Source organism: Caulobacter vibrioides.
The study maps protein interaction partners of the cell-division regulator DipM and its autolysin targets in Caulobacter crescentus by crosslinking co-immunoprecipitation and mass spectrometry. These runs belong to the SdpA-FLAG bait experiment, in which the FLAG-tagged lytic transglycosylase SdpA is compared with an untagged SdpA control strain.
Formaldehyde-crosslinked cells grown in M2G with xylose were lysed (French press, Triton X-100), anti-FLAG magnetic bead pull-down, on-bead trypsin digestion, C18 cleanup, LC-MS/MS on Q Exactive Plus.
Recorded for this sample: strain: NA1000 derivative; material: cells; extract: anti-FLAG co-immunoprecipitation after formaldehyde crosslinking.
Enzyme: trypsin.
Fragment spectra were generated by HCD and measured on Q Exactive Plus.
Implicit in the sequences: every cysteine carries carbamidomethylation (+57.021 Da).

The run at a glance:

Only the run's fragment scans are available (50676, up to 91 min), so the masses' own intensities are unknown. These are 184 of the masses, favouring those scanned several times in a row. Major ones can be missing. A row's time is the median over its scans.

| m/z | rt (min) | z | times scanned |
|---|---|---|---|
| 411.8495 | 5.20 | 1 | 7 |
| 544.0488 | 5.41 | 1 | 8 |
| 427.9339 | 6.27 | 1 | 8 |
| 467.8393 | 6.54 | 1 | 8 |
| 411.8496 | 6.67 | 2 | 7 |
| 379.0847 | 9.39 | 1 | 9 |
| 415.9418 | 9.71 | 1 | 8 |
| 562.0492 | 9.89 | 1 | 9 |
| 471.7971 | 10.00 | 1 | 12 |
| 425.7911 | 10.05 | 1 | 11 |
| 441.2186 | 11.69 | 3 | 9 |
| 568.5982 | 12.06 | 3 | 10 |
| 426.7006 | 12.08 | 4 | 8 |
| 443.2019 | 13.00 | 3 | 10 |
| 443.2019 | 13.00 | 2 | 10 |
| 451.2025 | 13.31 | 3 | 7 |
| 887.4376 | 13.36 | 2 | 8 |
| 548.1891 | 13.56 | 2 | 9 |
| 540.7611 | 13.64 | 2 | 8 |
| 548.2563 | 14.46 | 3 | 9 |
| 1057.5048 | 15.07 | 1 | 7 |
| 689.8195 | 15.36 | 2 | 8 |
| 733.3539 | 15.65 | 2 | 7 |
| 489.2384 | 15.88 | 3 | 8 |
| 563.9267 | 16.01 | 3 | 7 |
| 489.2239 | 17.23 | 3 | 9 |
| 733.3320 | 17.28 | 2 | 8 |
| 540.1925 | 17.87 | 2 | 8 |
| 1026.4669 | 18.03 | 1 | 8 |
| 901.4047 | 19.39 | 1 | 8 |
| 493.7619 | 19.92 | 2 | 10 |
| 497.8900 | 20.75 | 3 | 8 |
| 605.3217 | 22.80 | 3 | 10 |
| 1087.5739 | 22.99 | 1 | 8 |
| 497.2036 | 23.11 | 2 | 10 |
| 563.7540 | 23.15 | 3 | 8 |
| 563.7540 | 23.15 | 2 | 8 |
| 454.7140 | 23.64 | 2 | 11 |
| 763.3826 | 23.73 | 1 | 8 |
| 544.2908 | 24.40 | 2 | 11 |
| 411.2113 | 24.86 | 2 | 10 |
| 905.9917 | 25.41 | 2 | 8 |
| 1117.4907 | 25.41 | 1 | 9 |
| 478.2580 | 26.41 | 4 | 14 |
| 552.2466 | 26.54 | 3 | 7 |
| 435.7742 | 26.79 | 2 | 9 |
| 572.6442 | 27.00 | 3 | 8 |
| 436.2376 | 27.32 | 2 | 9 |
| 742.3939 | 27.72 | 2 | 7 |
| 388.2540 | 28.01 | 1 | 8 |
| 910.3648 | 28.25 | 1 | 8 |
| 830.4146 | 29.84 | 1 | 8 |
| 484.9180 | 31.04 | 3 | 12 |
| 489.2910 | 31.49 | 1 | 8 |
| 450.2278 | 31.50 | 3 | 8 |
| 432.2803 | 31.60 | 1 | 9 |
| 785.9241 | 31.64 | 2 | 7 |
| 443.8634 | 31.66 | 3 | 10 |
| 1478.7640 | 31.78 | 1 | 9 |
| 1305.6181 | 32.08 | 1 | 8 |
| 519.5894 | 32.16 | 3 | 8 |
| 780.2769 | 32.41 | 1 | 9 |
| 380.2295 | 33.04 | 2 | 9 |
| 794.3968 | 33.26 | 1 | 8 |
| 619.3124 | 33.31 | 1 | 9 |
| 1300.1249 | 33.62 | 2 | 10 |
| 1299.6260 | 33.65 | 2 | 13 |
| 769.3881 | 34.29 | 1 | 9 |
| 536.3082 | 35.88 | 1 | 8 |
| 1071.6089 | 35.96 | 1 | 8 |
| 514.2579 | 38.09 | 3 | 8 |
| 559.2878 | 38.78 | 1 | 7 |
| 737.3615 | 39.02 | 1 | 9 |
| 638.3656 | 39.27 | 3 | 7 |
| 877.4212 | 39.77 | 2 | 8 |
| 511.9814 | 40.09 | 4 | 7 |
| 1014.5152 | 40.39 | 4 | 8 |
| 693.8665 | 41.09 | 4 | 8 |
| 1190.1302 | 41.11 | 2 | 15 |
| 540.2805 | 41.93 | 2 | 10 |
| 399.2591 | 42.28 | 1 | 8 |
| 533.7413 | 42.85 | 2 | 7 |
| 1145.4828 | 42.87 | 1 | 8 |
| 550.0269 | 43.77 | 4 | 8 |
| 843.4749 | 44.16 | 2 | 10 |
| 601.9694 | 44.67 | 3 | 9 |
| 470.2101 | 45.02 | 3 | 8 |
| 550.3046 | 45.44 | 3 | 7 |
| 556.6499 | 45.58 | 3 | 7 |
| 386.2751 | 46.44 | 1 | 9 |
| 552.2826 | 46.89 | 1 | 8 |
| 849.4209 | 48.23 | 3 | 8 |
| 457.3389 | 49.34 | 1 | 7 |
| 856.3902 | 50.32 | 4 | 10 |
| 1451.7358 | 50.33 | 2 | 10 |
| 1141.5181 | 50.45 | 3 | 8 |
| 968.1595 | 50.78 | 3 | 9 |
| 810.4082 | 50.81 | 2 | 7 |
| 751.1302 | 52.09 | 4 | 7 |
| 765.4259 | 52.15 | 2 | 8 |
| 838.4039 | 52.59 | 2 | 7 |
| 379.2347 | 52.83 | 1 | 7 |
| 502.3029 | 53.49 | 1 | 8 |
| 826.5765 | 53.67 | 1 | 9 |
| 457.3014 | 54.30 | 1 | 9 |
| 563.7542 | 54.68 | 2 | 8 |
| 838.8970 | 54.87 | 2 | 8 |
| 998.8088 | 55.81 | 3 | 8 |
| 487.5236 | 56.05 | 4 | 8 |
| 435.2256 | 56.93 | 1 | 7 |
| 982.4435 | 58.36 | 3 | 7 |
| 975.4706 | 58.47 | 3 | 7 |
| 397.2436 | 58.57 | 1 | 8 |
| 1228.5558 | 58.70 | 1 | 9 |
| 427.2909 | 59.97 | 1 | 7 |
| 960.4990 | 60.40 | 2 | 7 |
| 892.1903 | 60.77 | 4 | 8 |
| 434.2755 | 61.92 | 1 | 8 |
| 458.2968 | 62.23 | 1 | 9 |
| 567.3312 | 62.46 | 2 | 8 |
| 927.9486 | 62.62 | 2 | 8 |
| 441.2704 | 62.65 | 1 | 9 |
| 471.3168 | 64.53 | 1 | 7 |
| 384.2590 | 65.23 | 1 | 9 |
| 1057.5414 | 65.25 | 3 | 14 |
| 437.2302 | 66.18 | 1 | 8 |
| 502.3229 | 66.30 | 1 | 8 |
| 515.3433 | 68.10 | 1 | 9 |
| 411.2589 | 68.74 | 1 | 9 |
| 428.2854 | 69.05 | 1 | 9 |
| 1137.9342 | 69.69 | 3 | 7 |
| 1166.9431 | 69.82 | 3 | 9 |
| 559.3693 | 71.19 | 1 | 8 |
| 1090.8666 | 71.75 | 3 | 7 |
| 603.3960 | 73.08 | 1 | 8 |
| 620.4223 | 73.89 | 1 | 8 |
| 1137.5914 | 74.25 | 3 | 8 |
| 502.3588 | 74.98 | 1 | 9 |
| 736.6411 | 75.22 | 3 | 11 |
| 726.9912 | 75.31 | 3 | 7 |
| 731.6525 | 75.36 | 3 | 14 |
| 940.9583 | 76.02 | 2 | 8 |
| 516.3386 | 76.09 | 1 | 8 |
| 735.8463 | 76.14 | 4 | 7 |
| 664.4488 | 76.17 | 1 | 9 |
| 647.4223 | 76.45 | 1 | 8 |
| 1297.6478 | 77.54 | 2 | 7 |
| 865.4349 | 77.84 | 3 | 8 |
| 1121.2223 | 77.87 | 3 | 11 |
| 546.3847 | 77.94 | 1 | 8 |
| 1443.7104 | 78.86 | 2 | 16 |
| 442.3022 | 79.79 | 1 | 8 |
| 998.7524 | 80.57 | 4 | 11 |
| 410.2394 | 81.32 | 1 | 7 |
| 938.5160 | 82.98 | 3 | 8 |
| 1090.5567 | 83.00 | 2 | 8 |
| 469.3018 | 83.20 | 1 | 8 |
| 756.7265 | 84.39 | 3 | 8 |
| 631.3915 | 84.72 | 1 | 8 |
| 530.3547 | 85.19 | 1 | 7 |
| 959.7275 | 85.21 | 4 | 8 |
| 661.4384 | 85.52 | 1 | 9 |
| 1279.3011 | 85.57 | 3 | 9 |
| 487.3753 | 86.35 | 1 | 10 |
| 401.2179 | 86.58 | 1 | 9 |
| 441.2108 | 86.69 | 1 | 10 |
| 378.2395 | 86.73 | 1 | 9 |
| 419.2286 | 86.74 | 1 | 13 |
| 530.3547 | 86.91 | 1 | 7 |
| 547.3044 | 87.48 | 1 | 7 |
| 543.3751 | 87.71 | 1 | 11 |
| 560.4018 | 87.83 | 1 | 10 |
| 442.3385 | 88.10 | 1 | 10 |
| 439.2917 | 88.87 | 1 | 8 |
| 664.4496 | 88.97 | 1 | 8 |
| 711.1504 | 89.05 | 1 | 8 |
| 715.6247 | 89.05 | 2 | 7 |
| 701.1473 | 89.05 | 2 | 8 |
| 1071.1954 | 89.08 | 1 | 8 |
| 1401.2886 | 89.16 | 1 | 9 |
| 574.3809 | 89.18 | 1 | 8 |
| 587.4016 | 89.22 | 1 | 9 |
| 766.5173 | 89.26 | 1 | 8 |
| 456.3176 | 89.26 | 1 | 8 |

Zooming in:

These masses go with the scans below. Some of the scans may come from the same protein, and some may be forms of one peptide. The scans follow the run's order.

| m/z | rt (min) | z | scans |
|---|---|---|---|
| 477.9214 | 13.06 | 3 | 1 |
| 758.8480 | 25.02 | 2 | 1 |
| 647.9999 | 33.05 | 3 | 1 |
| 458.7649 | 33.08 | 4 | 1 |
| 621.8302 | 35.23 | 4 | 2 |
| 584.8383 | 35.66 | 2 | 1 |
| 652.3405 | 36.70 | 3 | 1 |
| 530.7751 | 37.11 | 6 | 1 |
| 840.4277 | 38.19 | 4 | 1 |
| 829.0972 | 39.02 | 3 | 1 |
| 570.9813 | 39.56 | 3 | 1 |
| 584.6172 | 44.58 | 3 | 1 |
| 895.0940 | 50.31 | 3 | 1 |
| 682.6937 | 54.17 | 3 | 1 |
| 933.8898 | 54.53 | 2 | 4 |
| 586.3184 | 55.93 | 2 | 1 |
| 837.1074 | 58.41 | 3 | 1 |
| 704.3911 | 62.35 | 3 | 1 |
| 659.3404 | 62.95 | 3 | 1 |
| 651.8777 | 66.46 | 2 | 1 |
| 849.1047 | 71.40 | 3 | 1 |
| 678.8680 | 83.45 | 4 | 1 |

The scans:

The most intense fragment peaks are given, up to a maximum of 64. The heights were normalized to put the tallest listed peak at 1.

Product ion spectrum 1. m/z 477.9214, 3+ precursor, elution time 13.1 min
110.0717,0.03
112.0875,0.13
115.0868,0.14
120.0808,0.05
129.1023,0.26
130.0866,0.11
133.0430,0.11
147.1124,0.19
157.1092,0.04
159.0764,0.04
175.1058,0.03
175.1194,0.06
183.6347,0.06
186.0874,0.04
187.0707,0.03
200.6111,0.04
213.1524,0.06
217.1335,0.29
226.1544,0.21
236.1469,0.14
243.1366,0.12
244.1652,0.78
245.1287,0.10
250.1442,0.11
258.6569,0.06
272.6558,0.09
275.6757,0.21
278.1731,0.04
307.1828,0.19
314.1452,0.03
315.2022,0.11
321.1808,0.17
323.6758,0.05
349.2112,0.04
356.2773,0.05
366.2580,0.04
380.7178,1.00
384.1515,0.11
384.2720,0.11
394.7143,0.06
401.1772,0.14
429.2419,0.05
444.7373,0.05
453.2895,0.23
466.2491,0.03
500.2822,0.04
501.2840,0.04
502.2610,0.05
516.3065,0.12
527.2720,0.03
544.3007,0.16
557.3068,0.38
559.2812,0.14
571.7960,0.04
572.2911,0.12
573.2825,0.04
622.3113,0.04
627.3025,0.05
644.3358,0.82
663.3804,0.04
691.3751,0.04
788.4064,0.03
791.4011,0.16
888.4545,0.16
What each peak is: 147.1124: y1 +K, 244.1652: y2 +P, 315.2022: y3 +A, 429.2419: y4 +N, 500.2822: y5 +A, 557.3068: y6 +G, 644.3358: y7 +S, 791.4011: y8 +F, 888.4545: y9 +P, 444.7373: y9++, 384.2720: b3 +RKV, 544.3007: b4 +C, 272.6558: b4++, 321.1808: b5++ +P, 394.7143: b6++ +F, 502.2610: b9++ +SGA, 559.2812: b10++ +N, 129.1023: y1-H2O, 130.0866: y1-NH3, 226.1544: y2-H2O, 627.3025: y7-NH3, 366.2580: b3-H2O, 183.6347: b3-H2O++, 527.2720: b4-NH3, 356.2773: a3, 516.3065: a4, 186.0874: internal AN, 217.1335: internal PF-CO, 245.1287: internal PF, 314.1452: internal GANA, 112.0875: imm(R-NH3), 120.0808: imm(F), 133.0430: imm(C(cam))
Suggested sequence: RKVCPFSGANAPK (prob. 99%)
From: Small ribosomal subunit protein bS18 (rpsR, B8GVN5)

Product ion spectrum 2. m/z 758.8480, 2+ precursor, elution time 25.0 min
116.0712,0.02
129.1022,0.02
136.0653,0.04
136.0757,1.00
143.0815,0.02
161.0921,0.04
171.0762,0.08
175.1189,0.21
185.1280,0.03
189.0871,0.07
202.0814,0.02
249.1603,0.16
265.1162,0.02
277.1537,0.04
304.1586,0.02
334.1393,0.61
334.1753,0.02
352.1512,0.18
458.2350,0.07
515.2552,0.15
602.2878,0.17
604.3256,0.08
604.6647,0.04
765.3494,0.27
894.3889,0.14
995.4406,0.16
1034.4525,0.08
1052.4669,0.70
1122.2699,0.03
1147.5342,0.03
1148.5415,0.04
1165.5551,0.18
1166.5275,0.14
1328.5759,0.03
What each peak is: 175.1189: y1 +R, 458.2350: y4 +PAD, 515.2552: y5 +G, 602.2878: y6 +S, 765.3494: y7 +Y, 894.3889: y8 +E, 995.4406: y9 +T, 1052.4669: y10 +G, 1165.5551: y11 +L, 189.0871: b2 +ST, 352.1512: b3 +Y, 1034.4525: y10-H2O, 1147.5342: y11-H2O, 171.0762: b2-H2O, 334.1393: b3-H2O, 161.0921: a2, 249.1603: internal YL-CO, 265.1162: internal TY, 277.1537: internal YL, 334.1753: internal YLG, 136.0757: imm(Y), 1148.5415: y11-H2O 13C
Suggested sequence: STYLGTEYSGPADR (prob. 99%)
From: Uncharacterized protein (CCNA_00542, A0A0H3C3Z5)

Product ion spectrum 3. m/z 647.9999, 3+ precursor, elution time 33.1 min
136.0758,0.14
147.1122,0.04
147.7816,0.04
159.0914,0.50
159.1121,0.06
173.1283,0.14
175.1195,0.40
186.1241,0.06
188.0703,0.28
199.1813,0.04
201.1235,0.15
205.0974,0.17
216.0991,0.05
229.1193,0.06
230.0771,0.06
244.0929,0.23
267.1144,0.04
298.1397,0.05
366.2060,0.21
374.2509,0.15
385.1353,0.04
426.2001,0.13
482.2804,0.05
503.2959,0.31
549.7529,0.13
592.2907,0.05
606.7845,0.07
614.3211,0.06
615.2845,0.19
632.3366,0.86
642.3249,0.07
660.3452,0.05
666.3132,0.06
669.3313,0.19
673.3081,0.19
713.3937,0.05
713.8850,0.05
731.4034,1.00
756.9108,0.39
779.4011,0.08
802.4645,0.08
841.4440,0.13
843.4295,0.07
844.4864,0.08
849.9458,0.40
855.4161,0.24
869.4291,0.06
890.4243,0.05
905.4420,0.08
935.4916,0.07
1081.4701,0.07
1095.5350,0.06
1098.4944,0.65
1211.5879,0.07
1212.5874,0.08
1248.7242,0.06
What each peak is: 175.1195: y1 +R, 374.2509: y3 +AK, 503.2959: y4 +E, 632.3366: y5 +E, 731.4034: y6 +V, 366.2060: y6++, 844.4864: y7 +I, 713.3937: y12++, 756.9108: y13++ +S, 849.9458: y14++ +W, 244.0929: b3 +GGE, 673.3081: b6 +WSR, 869.4291: b8 +PV, 1098.4944: b10 +ND, 549.7529: b10++, 1211.5879: b11 +I, 614.3211: y5-H2O, 841.4440: y14-NH3++, 1081.4701: b10-NH3, 216.0991: a3, 642.3249: parent-NH3+++, 201.1235: internal DI-CO, 229.1193: internal DI, 230.0771: internal ND, 426.2001: internal PVND, 159.0914: imm(W), 1212.5874: b11 13C
Suggested sequence: GGEWSRPVNDIVEEAKR (prob. 99%)
From: tRNA-2-methylthio-N(6)-dimethylallyladenosine synthase (miaB, A0A0H3C5U7)

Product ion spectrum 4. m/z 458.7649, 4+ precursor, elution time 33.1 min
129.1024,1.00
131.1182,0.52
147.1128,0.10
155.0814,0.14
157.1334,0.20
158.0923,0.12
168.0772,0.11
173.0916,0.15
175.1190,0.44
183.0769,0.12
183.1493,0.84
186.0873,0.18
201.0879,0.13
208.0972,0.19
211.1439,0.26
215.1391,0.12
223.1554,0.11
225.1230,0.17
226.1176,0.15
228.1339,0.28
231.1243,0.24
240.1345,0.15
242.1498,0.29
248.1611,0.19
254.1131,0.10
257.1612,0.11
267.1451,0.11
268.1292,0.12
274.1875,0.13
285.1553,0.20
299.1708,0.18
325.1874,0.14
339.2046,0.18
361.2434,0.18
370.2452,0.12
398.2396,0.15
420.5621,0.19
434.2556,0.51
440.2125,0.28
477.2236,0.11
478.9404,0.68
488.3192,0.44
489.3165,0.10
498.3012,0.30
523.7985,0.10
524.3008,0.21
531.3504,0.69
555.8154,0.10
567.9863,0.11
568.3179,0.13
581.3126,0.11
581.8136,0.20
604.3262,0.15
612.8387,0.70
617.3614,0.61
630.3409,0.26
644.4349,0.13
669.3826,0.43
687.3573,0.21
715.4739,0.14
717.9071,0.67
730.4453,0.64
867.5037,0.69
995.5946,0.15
What each peak is: 175.1190: y1 +R, 274.1875: y2 +V, 488.3192: y4 +TI, 617.3614: y5 +E, 730.4453: y6 +I, 867.5037: y7 +H, 434.2556: y7++, 995.5946: y8 +K, 498.3012: y8++, 555.8154: y9++ +D, 612.8387: y10++ +N, 669.3826: y11++ +I, 717.9071: y12++ +P, 478.9404: y12+++, 242.1498: b2 +LQ, 299.1708: b3 +G, 398.2396: b4 +V, 158.0923: y1-NH3, 257.1612: y2-NH3, 370.2452: y3-NH3, 604.3262: y10-NH3++, 225.1230: b2-NH3, 183.1493: internal PI-CO, 186.0873: internal QG, 211.1439: internal PI, 215.1391: internal TI, 228.1339: internal IN, 285.1553: internal QGV, 325.1874: internal PIN, 440.2125: internal PIND
Suggested sequence: LQGVPINDKHIETIVR (prob. 99%)
From: DNA-directed RNA polymerase subunit beta' (rpoC, Q9AAU1)
Likely co-fragmented peptide: EAAIGILTK/2 at m/z 458.28, with 147.1128: y1, 201.0879: b2, 248.1611: y2, 361.2434: y3, 531.3504: y5, 644.4349: y6, 715.4739: y7

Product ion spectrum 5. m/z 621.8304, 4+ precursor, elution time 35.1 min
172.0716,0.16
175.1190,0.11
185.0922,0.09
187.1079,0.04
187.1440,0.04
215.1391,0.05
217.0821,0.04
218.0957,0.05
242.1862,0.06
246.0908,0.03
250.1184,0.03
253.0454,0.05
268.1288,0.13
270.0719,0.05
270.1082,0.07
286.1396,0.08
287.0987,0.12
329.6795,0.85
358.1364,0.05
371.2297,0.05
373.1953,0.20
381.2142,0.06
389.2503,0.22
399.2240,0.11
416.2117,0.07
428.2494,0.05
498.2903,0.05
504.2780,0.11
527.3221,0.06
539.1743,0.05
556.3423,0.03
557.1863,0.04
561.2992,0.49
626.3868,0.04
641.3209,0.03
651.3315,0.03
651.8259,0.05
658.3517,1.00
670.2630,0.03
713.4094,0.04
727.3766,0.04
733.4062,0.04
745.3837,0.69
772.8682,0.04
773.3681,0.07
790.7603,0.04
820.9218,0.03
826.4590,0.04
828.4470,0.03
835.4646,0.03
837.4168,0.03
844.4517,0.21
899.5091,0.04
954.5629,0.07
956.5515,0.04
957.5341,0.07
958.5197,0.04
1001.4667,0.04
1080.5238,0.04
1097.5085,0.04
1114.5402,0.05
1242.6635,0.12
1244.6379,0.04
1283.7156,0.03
What each peak is: 175.1190: y1 +R, 389.2503: y3 +TI, 504.2780: y4 +D, 561.2992: y5 +G, 658.3517: y6 +P, 329.6795: y6++, 745.3837: y7 +S, 373.1953: y7++, 844.4517: y8 +V, 957.5341: y9 +L, 1242.6635: y12 +PST, 835.4646: y16++, 899.5091: y17++ +K, 733.4062: y21+++, 790.7603: y23+++ +GD, 172.0716: b2 +NG, 287.0987: b3 +D, 358.1364: b4 +A, 1114.5402: b11, 820.9218: b16++, 641.3209: y6-NH3, 727.3766: y7-H2O, 826.4590: y16-H2O++, 270.0719: b3-NH3, 557.1863: b6-NH3, 670.2630: b7-NH3, 1097.5085: b11-NH3, 185.0922: internal PS, 187.1079: internal VS, 187.1440: internal TL-CO, 215.1391: internal TL, 217.0821: internal SE, 242.1862: internal IK, 268.1288: internal PST-H2O, 270.1082: internal PGD, 286.1396: internal PST, 371.2297: internal EIK, 399.2240: internal PSTL, 428.2494: internal EIKG, 498.2903: internal PSTLV
Suggested sequence: NGDASEIKGELKPSTLVSPGDTIR (prob. 99%)
From: Polysaccharide export protein (CCNA_00168, A0A0H3C4L8)

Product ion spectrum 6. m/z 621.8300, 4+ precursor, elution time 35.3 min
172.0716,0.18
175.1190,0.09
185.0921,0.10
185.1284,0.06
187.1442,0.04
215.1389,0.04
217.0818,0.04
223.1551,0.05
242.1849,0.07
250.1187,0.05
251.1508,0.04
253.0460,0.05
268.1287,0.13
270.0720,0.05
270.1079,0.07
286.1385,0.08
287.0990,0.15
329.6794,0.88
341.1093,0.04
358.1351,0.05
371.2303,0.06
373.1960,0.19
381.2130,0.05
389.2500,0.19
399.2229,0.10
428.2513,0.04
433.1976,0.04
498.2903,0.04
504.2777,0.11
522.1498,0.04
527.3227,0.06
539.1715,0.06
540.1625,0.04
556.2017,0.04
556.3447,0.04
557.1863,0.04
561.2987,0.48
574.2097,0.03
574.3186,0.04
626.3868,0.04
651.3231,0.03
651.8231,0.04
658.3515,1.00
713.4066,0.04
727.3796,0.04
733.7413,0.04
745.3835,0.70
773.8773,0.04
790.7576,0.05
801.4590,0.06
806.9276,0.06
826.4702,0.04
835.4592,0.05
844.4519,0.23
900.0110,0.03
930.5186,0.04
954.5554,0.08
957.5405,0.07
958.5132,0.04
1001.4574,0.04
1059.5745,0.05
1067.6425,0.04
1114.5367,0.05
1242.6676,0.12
The same precursor as scan 5 and at about the same time. Recurring here: that scan's y6++, y7, y7++, y8, y9, y12, y16++ and y23+++.
What each peak is: 175.1190: y1 +R, 389.2500: y3 +TI, 504.2777: y4 +D, 561.2987: y5 +G, 658.3515: y6 +P, 329.6794: y6++, 745.3835: y7 +S, 373.1960: y7++, 844.4519: y8 +V, 957.5405: y9 +L, 1242.6676: y12 +PST, 835.4592: y16++, 790.7576: y23+++, 172.0716: b2 +NG, 287.0990: b3 +D, 358.1351: b4 +A, 574.2097: b6 +SE, 1001.4574: b10, 1114.5367: b11 +L, 727.3796: y7-H2O, 270.0720: b3-NH3, 341.1093: b4-NH3, 556.2017: b6-H2O, 557.1863: b6-NH3, 185.0921: internal PS, 187.1442: internal TL-CO, 215.1389: internal TL, 217.0818: internal SE, 242.1849: internal IK, 268.1287: internal PST-H2O, 270.1079: internal PGD, 286.1385: internal PST, 371.2303: internal EIK, 399.2229: internal PSTL, 428.2513: internal EIKG, 498.2903: internal PSTLV
Suggested sequence: NGDASEIKGELKPSTLVSPGDTIR (prob. 99%)
From: Polysaccharide export protein (CCNA_00168, A0A0H3C4L8)

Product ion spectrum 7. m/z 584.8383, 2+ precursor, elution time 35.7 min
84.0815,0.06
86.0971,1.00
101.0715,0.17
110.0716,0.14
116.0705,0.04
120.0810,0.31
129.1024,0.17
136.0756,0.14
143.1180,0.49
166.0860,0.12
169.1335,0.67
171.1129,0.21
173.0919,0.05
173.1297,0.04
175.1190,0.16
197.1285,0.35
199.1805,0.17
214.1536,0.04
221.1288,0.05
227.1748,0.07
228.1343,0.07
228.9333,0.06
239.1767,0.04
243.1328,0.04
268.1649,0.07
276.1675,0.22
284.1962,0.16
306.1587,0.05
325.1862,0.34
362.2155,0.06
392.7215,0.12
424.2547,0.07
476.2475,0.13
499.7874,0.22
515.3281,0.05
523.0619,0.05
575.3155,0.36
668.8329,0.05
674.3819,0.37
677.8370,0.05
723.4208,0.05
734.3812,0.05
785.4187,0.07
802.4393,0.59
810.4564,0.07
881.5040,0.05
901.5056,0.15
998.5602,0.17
What each peak is: 175.1190: y1 +R, 276.1675: y2 +T, 476.2475: y4 +AE, 575.3155: y5 +V, 674.3819: y6 +V, 802.4393: y7 +Q, 901.5056: y8 +V, 998.5602: y9 +P, 499.7874: y9++, 171.1129: b2 +GL, 268.1649: b3 +P, 785.4187: y7-NH3, 392.7215: y7-H2O++, 143.1180: a2, 169.1335: internal PV-CO, 197.1285: internal PV, 228.1343: internal VQ, 325.1862: internal PVQ, 424.2547: internal PVQV, 86.0971: imm(L/I), 101.0715: imm(Q)
Suggested sequence: GLPVQVVAETR (prob. 99%)
From: Cell division protein DipI (dipI, A0A0H3CDB6)

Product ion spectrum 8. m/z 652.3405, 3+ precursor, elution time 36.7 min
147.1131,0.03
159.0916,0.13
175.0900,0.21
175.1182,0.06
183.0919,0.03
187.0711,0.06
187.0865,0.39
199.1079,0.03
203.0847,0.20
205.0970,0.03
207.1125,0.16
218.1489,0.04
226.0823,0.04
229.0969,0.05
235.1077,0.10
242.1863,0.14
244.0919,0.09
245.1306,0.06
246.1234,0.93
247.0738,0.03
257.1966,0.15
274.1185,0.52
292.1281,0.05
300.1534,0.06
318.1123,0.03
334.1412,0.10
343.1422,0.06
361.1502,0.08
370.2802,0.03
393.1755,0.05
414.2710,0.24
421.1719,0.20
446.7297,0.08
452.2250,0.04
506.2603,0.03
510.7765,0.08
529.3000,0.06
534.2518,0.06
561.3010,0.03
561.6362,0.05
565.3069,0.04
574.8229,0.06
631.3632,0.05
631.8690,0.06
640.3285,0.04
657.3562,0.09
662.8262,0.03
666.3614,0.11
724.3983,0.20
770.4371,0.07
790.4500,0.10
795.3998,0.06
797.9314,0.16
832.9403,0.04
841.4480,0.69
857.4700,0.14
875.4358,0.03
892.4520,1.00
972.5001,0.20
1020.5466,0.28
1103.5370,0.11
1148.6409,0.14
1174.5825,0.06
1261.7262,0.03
What each peak is: 175.1182: y1 +R, 452.2250: y3 +NY, 565.3069: y4 +I, 666.3614: y5 +T, 795.3998: y6 +E, 892.4520: y7 +P, 446.7297: y7++, 1020.5466: y8 +K, 510.7765: y8++, 1148.6409: y9 +K, 574.8229: y9++, 1261.7262: y10 +I, 631.3632: y10++, 724.3983: y12++ +GE, 797.9314: y13++ +F, 841.4480: y14++ +S, 561.3010: y14+++, 274.1185: b2 +SW, 361.1502: b3 +S, 832.9403: y14-NH3++, 343.1422: b3-H2O, 246.1234: a2, 187.0711: internal GE, 205.0970: internal FG, 207.1125: internal SF-CO, 235.1077: internal SF, 242.1863: internal IK, 257.1966: internal KK, 292.1281: internal SFG, 300.1534: internal GEI, 334.1412: internal FGE, 370.2802: internal IKK, 421.1719: internal SFGE, 159.0916: imm(W), 561.6362: y14+++ 13C, 631.8690: y10++ 13C
Suggested sequence: SWSFGEIKKPETINYR (prob. 99%)
From: DNA-directed RNA polymerase subunit beta' (rpoC, Q9AAU1)
Likely co-fragmented peptide: MAMDSLQDPVAK/2 at m/z 653.31, with 147.1131: y1, 203.0847: b2, 218.1489: y2, 414.2710: y4, 529.3000: y5, 657.3562: y6, 770.4371: y7, 857.4700: y8, 972.5001: y9, 1103.5370: y10, 1174.5825: y11

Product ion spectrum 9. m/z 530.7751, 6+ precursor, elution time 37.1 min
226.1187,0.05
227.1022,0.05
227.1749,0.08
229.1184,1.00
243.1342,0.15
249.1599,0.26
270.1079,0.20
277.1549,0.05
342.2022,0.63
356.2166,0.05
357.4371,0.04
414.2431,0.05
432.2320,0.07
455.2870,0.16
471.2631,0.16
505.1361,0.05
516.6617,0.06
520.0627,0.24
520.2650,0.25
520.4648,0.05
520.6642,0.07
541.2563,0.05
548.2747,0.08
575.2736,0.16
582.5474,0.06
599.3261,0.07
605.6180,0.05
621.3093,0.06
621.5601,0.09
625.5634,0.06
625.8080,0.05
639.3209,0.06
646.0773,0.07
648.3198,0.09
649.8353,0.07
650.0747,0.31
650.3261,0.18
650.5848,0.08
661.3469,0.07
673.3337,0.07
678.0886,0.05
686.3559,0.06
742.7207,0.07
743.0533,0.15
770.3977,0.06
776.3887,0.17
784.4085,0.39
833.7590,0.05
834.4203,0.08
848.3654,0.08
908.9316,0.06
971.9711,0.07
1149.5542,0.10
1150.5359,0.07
What each peak is: 661.3469: y5, 776.3887: y6 +D, 1149.5542: y9 +PEF, 575.2736: y9++, 639.3209: y10++ +K, 548.2747: y13+++ +HLD, 605.6180: y15+++ +GD, 971.9711: y16++ +K, 648.3198: y16+++, 742.7207: y19+++ +GLI, 833.7590: y22+++ +GDT, 229.1184: b2 +VE, 342.2022: b3 +I, 455.2870: b4 +L, 270.1079: internal PGD, 356.2166: internal EIL, 743.0533: y19+++ 13C
Suggested sequence: VEILEPGDTGLIKGDHLDKPEFDKEQEK (prob. 90%)
From: DNA-directed RNA polymerase subunit beta' (rpoC, Q9AAU1)

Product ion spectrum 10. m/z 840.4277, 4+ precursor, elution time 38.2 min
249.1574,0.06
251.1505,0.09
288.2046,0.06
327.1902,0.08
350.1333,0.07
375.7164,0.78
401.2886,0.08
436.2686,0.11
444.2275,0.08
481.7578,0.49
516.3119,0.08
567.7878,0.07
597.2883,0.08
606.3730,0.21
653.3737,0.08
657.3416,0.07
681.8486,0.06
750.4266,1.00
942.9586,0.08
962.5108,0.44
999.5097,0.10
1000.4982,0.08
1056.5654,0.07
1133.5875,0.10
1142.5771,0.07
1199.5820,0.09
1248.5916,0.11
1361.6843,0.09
What each peak is: 288.2046: y2 +LR, 401.2886: y3 +I, 516.3119: y4 +D, 653.3737: y5 +H, 327.1902: y5++, 750.4266: y6 +P, 375.7164: y6++, 962.5108: y8 +PD, 481.7578: y8++, 1248.5916: y11 +DGN, 1361.6843: y12 +I, 436.2686: b4, 606.3730: b6 +AV, 597.2883: b11++, 942.9586: b17++, 999.5097: b18++ +I, 251.1505: internal HI, 350.1333: internal GEY
Suggested sequence: GKHIAVHDGDYITKGEYIIDGNPDPHDILR (prob. 90%)
From: DNA-directed RNA polymerase subunit beta' (rpoC, Q9AAU1)

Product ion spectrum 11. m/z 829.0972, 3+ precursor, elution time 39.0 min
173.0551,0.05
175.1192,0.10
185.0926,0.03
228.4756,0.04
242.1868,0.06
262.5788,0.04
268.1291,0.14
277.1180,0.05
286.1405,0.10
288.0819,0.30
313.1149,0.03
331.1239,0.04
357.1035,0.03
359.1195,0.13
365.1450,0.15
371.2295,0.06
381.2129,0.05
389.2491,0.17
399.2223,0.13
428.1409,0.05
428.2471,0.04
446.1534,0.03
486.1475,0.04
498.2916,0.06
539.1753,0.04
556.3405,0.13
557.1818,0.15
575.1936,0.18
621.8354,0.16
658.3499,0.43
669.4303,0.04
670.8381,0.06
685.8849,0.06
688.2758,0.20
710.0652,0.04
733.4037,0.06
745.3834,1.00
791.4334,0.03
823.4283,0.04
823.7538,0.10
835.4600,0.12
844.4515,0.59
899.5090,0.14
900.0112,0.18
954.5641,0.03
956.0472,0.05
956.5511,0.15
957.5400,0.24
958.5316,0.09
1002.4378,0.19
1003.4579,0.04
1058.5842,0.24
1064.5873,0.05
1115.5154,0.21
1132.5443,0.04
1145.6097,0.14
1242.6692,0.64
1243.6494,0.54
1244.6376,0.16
Relative to scan 5, the neutral mass is about 0.98 Da heavier. The peaks in common include that scan's y6, y7, y8, y9, y12, y16++, y17++ and y21+++. Moved by the same mass: that scan's b2 to 173.0551, b3 to 288.0819, b4 to 359.1195, b11 to 1115.5154.
What each peak is: 175.1192: y1 +R, 389.2491: y3 +TI, 658.3499: y6 +PGD, 745.3834: y7 +S, 844.4515: y8 +V, 957.5400: y9 +L, 1058.5842: y10 +T, 1145.6097: y11 +S, 1242.6692: y12 +P, 621.8354: y12++, 685.8849: y13++ +K, 835.4600: y16++ +GEL, 899.5090: y17++ +K, 956.0472: y18++ +I, 733.4037: y21+++ +ASE, 173.0551: b2 +N[Deamidated]G, 288.0819: b3 +D, 359.1195: b4 +A, 446.1534: b5 +S, 575.1936: b6 +E, 688.2758: b7 +I, 1002.4378: b10 +KGE, 1115.5154: b11 +L, 670.8381: b13++ +KP, 428.1409: b5-H2O, 557.1818: b6-H2O, 331.1239: a4, 823.4283: parent-NH3+++, 185.0926: internal PS, 242.1868: internal IK, 268.1291: internal PST-H2O, 286.1405: internal PST, 371.2295: internal EIK, 399.2223: internal PSTL, 428.2471: internal EIKG, 498.2916: internal PSTLV, 900.0112: y17++ 13C
Suggested sequence: N[Deamidated]GDASEIKGELKPSTLVSPGDTIR (prob. 99%)
From: Polysaccharide export protein (CCNA_00168, A0A0H3C4L8)

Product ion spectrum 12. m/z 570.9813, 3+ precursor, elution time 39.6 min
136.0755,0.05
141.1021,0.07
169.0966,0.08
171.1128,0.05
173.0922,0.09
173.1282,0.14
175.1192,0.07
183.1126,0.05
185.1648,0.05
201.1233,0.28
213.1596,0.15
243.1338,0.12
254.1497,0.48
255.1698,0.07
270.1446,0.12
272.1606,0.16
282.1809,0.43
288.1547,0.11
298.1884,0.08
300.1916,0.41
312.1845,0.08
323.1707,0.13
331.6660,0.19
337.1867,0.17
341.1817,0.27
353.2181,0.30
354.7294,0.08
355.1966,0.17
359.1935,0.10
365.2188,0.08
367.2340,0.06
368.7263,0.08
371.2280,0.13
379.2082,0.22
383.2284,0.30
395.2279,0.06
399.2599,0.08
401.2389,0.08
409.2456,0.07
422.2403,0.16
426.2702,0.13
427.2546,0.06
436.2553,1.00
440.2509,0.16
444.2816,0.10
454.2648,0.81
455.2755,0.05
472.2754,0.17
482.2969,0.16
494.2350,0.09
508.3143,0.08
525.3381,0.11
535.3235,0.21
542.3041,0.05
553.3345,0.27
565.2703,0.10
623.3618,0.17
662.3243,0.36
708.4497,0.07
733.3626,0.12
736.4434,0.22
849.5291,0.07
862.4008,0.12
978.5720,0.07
What each peak is: 175.1192: y1 +R, 379.2082: y3 +FG, 494.2350: y4 +D, 565.2703: y5 +A, 662.3243: y6 +P, 331.6660: y6++, 733.3626: y7 +A, 862.4008: y8 +E, 171.1128: b2 +IG, 455.2755: b4 +RQ, 623.3618: b6 +PA, 312.1845: b6++, 736.4434: b7 +I, 368.7263: b7++, 849.5291: b8 +L, 978.5720: b9 +E, 708.4497: a7
Suggested sequence: IGRQPAILEAPADFGR (prob. 99%)
From: N5-carboxyaminoimidazole ribonucleotide synthase (purK, A0A0H3CBG8)

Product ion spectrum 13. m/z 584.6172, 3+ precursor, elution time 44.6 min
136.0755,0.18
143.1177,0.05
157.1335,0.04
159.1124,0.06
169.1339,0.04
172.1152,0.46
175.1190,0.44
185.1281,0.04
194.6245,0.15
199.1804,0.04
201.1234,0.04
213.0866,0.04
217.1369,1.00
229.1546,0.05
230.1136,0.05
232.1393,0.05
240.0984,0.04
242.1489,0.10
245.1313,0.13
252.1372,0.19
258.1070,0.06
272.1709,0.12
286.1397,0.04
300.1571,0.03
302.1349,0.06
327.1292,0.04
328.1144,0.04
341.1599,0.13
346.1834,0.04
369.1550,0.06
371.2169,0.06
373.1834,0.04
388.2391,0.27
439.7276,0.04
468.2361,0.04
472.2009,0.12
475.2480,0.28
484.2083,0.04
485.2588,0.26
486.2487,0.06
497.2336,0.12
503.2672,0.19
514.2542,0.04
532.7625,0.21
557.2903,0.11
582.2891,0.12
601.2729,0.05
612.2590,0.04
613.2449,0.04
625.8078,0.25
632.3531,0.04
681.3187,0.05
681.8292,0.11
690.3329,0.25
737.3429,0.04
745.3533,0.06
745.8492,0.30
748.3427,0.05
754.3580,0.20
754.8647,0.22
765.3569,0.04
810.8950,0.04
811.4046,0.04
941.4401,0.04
What each peak is: 175.1190: y1 +R, 388.2391: y3 +GR, 194.6245: y3++, 503.2672: y4 +N[Deamidated], 252.1372: y4++, 765.3569: y6 +FD, 439.7276: y7++ +L, 475.2480: y8++ +A, 532.7625: y9++ +D, 582.2891: y10++ +V, 625.8078: y11++ +S, 690.3329: y12++ +E, 754.3580: y13++ +Q, 810.8950: y14++ +L, 245.1313: b2 +ML, 373.1834: b3 +Q, 371.2169: y3-NH3, 485.2588: y4-H2O, 486.2487: y4-NH3, 601.2729: y5-NH3, 748.3427: y6-NH3, 681.3187: y12-H2O++, 681.8292: y12-NH3++, 745.3533: y13-H2O++, 745.8492: y13-NH3++, 217.1369: a2, 157.1335: internal AL-CO, 185.1281: internal AL, 230.1136: internal QE-CO, 240.0984: internal QE-H2O, 242.1489: internal LQ, 258.1070: internal QE, 286.1397: internal VDA, 300.1571: internal DAL, 302.1349: internal SVD, 754.8647: y13++ 13C
Suggested sequence: MLQESVDALFDN[Deamidated]GRR (prob. 99%)
From: DNA-directed RNA polymerase subunit beta' (rpoC, Q9AAU1)

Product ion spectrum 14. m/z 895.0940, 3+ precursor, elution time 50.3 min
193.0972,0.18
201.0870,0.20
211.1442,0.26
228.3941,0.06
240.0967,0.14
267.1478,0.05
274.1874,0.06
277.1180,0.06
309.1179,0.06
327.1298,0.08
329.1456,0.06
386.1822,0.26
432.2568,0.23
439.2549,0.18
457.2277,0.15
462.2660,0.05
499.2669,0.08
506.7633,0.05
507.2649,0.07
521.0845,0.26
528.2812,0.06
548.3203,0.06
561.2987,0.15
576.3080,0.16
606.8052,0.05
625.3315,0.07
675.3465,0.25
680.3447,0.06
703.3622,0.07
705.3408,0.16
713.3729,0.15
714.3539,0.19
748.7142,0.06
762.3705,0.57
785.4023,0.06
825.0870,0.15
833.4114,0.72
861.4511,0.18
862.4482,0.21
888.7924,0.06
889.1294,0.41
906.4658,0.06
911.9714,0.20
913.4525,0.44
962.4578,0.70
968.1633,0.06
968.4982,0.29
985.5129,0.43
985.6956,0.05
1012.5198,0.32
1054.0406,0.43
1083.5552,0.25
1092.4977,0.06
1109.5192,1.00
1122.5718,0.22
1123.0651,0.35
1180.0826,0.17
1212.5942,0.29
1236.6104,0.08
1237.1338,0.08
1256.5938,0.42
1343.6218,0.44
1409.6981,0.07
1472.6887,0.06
What each peak is: 274.1874: y2 +VR, 432.2568: y4 +GT, 561.2987: y5 +E, 675.3465: y6 +N, 762.3705: y7 +S, 833.4114: y8 +A, 962.4578: y9 +E, 1109.5192: y10 +F, 1256.5938: y11 +F, 1343.6218: y12 +S, 386.1822: b3 +TFH, 499.2669: b4 +I, 714.3539: b7 +GGT, 785.4023: b8 +A, 913.4525: b9 +Q, 457.2277: b9++, 1012.5198: b10 +V, 506.7633: b10++, 1083.5552: b11 +A, 1212.5942: b12 +E, 606.8052: b12++, 1092.4977: y10-NH3, 1409.6981: b14-H2O, 705.3408: b14-H2O++, 201.0870: internal AE, 277.1180: internal FE, 329.1456: internal AEQ
Suggested sequence: TFHIGGTAQVAEQSFFEASNEGTVR (prob. 99%)
From: DNA-directed RNA polymerase subunit beta' (rpoC, Q9AAU1)

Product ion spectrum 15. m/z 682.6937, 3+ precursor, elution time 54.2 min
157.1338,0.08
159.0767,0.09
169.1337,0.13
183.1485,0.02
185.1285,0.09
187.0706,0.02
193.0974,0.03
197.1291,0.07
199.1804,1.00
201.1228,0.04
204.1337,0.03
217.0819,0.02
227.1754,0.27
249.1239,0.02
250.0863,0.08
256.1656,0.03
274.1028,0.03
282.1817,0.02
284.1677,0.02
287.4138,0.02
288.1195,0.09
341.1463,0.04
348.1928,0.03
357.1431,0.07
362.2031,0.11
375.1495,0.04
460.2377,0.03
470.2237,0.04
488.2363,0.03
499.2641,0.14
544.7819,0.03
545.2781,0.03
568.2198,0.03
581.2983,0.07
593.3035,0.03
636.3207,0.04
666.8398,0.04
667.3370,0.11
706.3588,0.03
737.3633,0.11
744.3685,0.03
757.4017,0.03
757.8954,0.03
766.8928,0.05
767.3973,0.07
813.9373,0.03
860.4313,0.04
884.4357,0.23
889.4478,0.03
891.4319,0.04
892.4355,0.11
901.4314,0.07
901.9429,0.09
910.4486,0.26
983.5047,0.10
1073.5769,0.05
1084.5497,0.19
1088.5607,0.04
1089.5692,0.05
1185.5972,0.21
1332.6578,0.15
What each peak is: 204.1337: y2 +GK, 362.2031: y4 +GT, 499.2641: y5 +H, 636.3207: y6 +H, 737.3633: y7 +T, 884.4357: y8 +F, 983.5047: y9 +V, 1084.5497: y10 +T, 1185.5972: y11 +T, 593.3035: y11++, 1332.6578: y12 +F, 666.8398: y12++, 766.8928: y14++ +SL, 910.4486: y17++ +TGE, 227.1754: b2 +LI, 757.8954: y14-H2O++, 901.9429: y17-NH3++, 199.1804: a2, 159.0767: internal TG, 187.0706: internal GE, 201.1228: internal SL, 217.0819: internal ES, 249.1239: internal FT, 274.1028: internal GES, 288.1195: internal TGE, 348.1928: internal SLF, 375.1495: internal TGES, 767.3973: y14++ 13C
Suggested sequence: LITGESLFTTVFTHHGTGK (prob. 99%)
From: AIM24 family protein (CCNA_01172, A0A0H3C5S8)

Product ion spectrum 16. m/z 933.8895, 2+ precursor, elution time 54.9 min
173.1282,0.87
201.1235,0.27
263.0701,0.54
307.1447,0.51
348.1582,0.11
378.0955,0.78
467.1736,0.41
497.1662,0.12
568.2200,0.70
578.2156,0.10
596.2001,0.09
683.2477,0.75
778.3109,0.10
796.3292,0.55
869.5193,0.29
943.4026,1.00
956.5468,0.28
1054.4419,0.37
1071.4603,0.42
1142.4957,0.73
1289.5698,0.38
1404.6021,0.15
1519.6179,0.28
What each peak is: none made
Suggested sequence: unknown

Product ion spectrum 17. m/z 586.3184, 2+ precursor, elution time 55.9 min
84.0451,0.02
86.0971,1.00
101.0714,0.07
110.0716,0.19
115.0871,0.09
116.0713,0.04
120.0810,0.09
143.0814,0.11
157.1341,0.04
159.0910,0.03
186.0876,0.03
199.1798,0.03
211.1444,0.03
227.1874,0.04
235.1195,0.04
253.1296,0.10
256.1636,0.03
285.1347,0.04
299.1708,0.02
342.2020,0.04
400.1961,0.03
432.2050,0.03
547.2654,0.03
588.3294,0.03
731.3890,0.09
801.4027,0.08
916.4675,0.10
What each peak is: 116.0713: y1 +P, 253.1296: y2 +H, 400.1961: y3 +F, 547.2654: y4 +F, 731.3890: y6 +AL, 916.4675: y8 +GQ, 143.0814: b2 +AA, 256.1636: b3 +I, 235.1195: y2-H2O, 115.0871: a2, 186.0876: internal GQ, 285.1347: internal FH, 299.1708: internal IGQ, 432.2050: internal FFH, 84.0451: imm(Q-NH3), 86.0971: imm(L/I), 101.0714: imm(Q), 110.0716: imm(H), 120.0810: imm(F)
Suggested sequence: AAIGQALFFHP (prob. 99%)
From: Anti-anti sigma factor/receiver protein PhyR (phyR, A0A0H3CBZ6)

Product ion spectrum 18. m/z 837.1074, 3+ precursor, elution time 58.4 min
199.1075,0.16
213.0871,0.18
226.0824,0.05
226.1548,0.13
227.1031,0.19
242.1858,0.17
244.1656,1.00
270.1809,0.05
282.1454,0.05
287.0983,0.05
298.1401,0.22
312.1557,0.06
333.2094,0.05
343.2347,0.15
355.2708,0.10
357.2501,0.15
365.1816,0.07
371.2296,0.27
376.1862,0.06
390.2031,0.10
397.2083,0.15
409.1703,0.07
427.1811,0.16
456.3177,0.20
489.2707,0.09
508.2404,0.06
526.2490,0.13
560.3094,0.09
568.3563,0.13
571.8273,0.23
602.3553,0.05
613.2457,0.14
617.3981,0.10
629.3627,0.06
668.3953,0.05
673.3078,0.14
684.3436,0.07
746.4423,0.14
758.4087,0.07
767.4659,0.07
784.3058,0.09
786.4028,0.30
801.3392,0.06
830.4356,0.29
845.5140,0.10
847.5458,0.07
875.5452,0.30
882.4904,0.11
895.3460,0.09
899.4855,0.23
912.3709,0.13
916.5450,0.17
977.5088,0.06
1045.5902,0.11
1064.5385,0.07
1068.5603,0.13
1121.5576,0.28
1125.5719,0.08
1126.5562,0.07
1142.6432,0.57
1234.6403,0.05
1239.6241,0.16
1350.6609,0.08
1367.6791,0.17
What each peak is: 244.1656: y2 +PK, 357.2501: y3 +I, 617.3981: y5 +FL, 746.4423: y6 +E, 845.5140: y7 +V, 916.5450: y8 +A, 1045.5902: y9 +E, 1142.6432: y10 +P, 571.8273: y10++, 242.1858: b2 +IK, 355.2708: b3 +I, 456.3177: b4 +T, 668.3953: b6 +PD, 767.4659: b7 +V, 882.4904: b8 +D, 1068.5603: b10 +AD, 1125.5719: b11 +G, 1239.6241: b12 +N, 1367.6791: b13 +Q, 684.3436: b13++, 226.1548: y2-H2O, 1350.6609: b13-NH3, 199.1075: internal TP, 213.0871: internal PD, 227.1031: internal PE, 287.0983: internal DGN, 298.1401: internal PEA, 312.1557: internal PDV, 343.2347: internal KIT, 376.1862: internal VEF, 390.2031: internal EFL, 397.2083: internal PEAV, 427.1811: internal PDVD, 489.2707: internal VEFL, 526.2490: internal PEAVE, 613.2457: internal PDVDAD
Suggested sequence: IKITPDVDADGNQPEAVEFLIPK (prob. 99%)
From: DNA-directed RNA polymerase subunit beta' (rpoC, Q9AAU1)

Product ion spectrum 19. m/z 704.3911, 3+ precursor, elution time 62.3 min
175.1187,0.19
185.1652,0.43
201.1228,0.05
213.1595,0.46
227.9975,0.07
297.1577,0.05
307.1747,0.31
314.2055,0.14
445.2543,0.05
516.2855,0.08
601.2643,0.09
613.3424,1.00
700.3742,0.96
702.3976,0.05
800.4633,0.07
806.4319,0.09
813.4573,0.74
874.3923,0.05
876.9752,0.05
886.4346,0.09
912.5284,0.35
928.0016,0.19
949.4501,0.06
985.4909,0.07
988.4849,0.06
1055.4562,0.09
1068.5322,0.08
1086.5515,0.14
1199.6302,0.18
What each peak is: 175.1187: y1 +R, 445.2543: y4 +QAA, 516.2855: y5 +A, 613.3424: y6 +P, 307.1747: y6++, 700.3742: y7 +S, 813.4573: y8 +L, 912.5284: y9 +V, 213.1595: b2 +VL, 314.2055: b3 +T, 1086.5515: b11, 1199.6302: b12 +I, 1068.5322: b11-H2O, 185.1652: a2, 201.1228: internal LS, 297.1577: internal PAQ, 601.2643: internal PLGMSD
Suggested sequence: VLTPLGMSDTAIVLSPAQAAR (prob. 99%)
From: Beta-lactamase family protein (CCNA_03603, A0A0H3CDJ1)

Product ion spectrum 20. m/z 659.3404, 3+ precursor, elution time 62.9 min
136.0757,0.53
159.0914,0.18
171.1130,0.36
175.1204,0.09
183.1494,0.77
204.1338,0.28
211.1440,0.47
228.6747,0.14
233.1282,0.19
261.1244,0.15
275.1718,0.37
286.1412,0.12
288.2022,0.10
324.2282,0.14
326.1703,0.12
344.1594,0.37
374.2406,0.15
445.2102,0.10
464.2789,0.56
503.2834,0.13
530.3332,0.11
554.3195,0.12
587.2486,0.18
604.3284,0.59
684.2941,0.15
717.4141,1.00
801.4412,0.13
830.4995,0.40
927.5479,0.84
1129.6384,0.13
What each peak is: 204.1338: y2 +GK, 275.1718: y3 +A, 374.2406: y4 +V, 503.2834: y5 +E, 604.3284: y6 +T, 717.4141: y7 +I, 830.4995: y8 +I, 927.5479: y9 +P, 464.2789: y9++, 1129.6384: y11 +TT, 171.1130: b2 +LG, 286.1412: b3 +D, 587.2486: b5 +WD, 684.2941: b6 +P, 183.1494: internal PI-CO, 211.1440: internal PI, 233.1282: internal PY-CO, 261.1244: internal PY, 324.2282: internal PII, 554.3195: internal PIITE, 136.0757: imm(Y), 159.0914: imm(W)
Suggested sequence: LGDWDPYTTPIITEVAGK (prob. 99%)
From: DNA-directed RNA polymerase subunit beta' (rpoC, Q9AAU1)

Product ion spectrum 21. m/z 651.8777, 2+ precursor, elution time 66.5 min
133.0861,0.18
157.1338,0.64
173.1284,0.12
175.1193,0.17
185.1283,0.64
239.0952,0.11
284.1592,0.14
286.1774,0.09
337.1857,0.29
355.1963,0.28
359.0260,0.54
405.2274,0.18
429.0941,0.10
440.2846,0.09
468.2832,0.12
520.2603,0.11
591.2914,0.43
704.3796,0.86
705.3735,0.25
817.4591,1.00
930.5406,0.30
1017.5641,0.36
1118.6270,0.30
What each peak is: 175.1193: y1 +R, 405.2274: y3 +MV, 520.2603: y4 +D, 591.2914: y5 +A, 704.3796: y6 +L, 817.4591: y7 +L, 930.5406: y8 +L, 1017.5641: y9 +S, 1118.6270: y10 +T, 185.1283: b2 +AL, 286.1774: b3 +T, 355.1963: b4-H2O, 468.2832: b5-H2O, 157.1338: a2
Suggested sequence: ALTSLLLADMVR (prob. 99%)
From: Beta-lactamase family protein (CCNA_03603, A0A0H3CDJ1)

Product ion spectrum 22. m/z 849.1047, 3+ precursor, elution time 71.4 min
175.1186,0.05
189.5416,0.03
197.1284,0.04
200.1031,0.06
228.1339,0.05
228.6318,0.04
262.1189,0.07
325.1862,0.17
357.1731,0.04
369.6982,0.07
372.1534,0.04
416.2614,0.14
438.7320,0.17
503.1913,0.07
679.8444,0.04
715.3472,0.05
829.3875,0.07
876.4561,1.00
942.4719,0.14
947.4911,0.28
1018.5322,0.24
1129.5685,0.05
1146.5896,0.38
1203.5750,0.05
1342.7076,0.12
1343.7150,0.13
What each peak is: 175.1186: y1 +R, 416.2614: y3 +QI, 876.4561: y7, 438.7320: y7++, 947.4911: y8 +A, 1018.5322: y9 +A, 1146.5896: y10 +Q, 1342.7076: y12 +PV, 503.1913: b4, 715.3472: b6 +VL, 829.3875: b7 +N, 942.4719: b8 +I, 1203.5750: b10 +FN, 1129.5685: y10-NH3, 197.1284: internal PV, 200.1031: internal QA, 228.1339: internal LN, 262.1189: internal FN, 325.1862: internal PVQ, 372.1534: internal NQE, 1343.7150: y12 13C
Suggested sequence: MNQEVLNIFNPVQAAPTFDQIR (prob. 99%)
From: DNA-directed RNA polymerase subunit beta' (rpoC, Q9AAU1)

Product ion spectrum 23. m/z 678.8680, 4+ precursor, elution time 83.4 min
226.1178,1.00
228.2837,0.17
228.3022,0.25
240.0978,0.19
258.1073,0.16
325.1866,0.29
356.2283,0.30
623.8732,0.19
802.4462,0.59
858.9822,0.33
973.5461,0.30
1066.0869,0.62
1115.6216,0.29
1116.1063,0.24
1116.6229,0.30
What each peak is: 356.2283: y6++, 623.8732: y10++, 802.4462: y13++ +EEV, 858.9822: y14++ +L, 1066.0869: y17++ +WDI, 1115.6216: y18++ +V, 258.1073: b2 +EQ, 1116.6229: y9-NH3, 240.0978: b2-H2O, 226.1178: internal QP, 325.1866: internal PQV
Suggested sequence: EQPQVWDILEEVIREHPVLLNR (prob. 90%)
From: DNA-directed RNA polymerase subunit beta' (rpoC, Q9AAU1)

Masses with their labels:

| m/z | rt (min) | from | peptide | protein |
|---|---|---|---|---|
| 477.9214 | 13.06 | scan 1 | RKVCPFSGANAPK | rpsR |
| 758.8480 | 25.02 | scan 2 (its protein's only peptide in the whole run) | STYLGTEYSGPADR | Uncharacterized protein (A0A0H3C3Z5) (rests on one peptide) |
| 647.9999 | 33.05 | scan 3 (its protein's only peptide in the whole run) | GGEWSRPVNDIVEEAKR | miaB (rests on one peptide) |
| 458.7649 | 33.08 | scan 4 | LQGVPINDKHIETIVR | rpoC |
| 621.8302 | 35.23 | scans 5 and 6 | NGDASEIKGELKPSTLVSPGDTIR | Polysaccharide export protein (A0A0H3C4L8) |
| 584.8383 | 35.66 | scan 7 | GLPVQVVAETR | dipI |
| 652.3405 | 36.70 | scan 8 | SWSFGEIKKPETINYR | rpoC |
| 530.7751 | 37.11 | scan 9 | VEILEPGDTGLIKGDHLDKPEFDKEQEK | rpoC |
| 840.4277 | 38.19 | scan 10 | GKHIAVHDGDYITKGEYIIDGNPDPHDILR | rpoC |
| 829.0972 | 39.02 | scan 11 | N[Deamidated]GDASEIKGELKPSTLVSPGDTIR | Polysaccharide export protein (A0A0H3C4L8) |
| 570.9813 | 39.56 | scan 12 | IGRQPAILEAPADFGR | purK |
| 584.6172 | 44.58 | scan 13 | MLQESVDALFDN[Deamidated]GRR | rpoC |
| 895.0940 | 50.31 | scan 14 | TFHIGGTAQVAEQSFFEASNEGTVR | rpoC |
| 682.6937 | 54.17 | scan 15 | LITGESLFTTVFTHHGTGK | AIM24 family protein (A0A0H3C5S8) |
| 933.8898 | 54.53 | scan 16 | unlabelled | - |
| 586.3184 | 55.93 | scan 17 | AAIGQALFFHP | phyR |
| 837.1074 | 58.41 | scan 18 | IKITPDVDADGNQPEAVEFLIPK | rpoC |
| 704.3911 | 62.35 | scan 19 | VLTPLGMSDTAIVLSPAQAAR | Beta-lactamase family protein (A0A0H3CDJ1) |
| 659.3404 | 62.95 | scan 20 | LGDWDPYTTPIITEVAGK | rpoC |
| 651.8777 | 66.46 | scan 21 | ALTSLLLADMVR | Beta-lactamase family protein (A0A0H3CDJ1) |
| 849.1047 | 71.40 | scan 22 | MNQEVLNIFNPVQAAPTFDQIR | rpoC |
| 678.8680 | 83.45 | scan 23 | EQPQVWDILEEVIREHPVLLNR | rpoC |

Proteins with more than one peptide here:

- Scans 4, 8, 9, 10, 13, 14, 18, 20, 22 and 23: 10 peptides of DNA-directed RNA polymerase subunit beta' (rpoC, Q9AAU1). These scans cover residues 1-22, 33-48, 300-314, 406-427, 930-954, 1010-1027, 1166-1218, 1239-1254 and 1260-1287 of its 1396 residues.
- Scans 19 and 21: 2 peptides of Beta-lactamase family protein (CCNA_03603, A0A0H3CDJ1). These scans cover residues 101-112 and 223-243 of its 575 residues.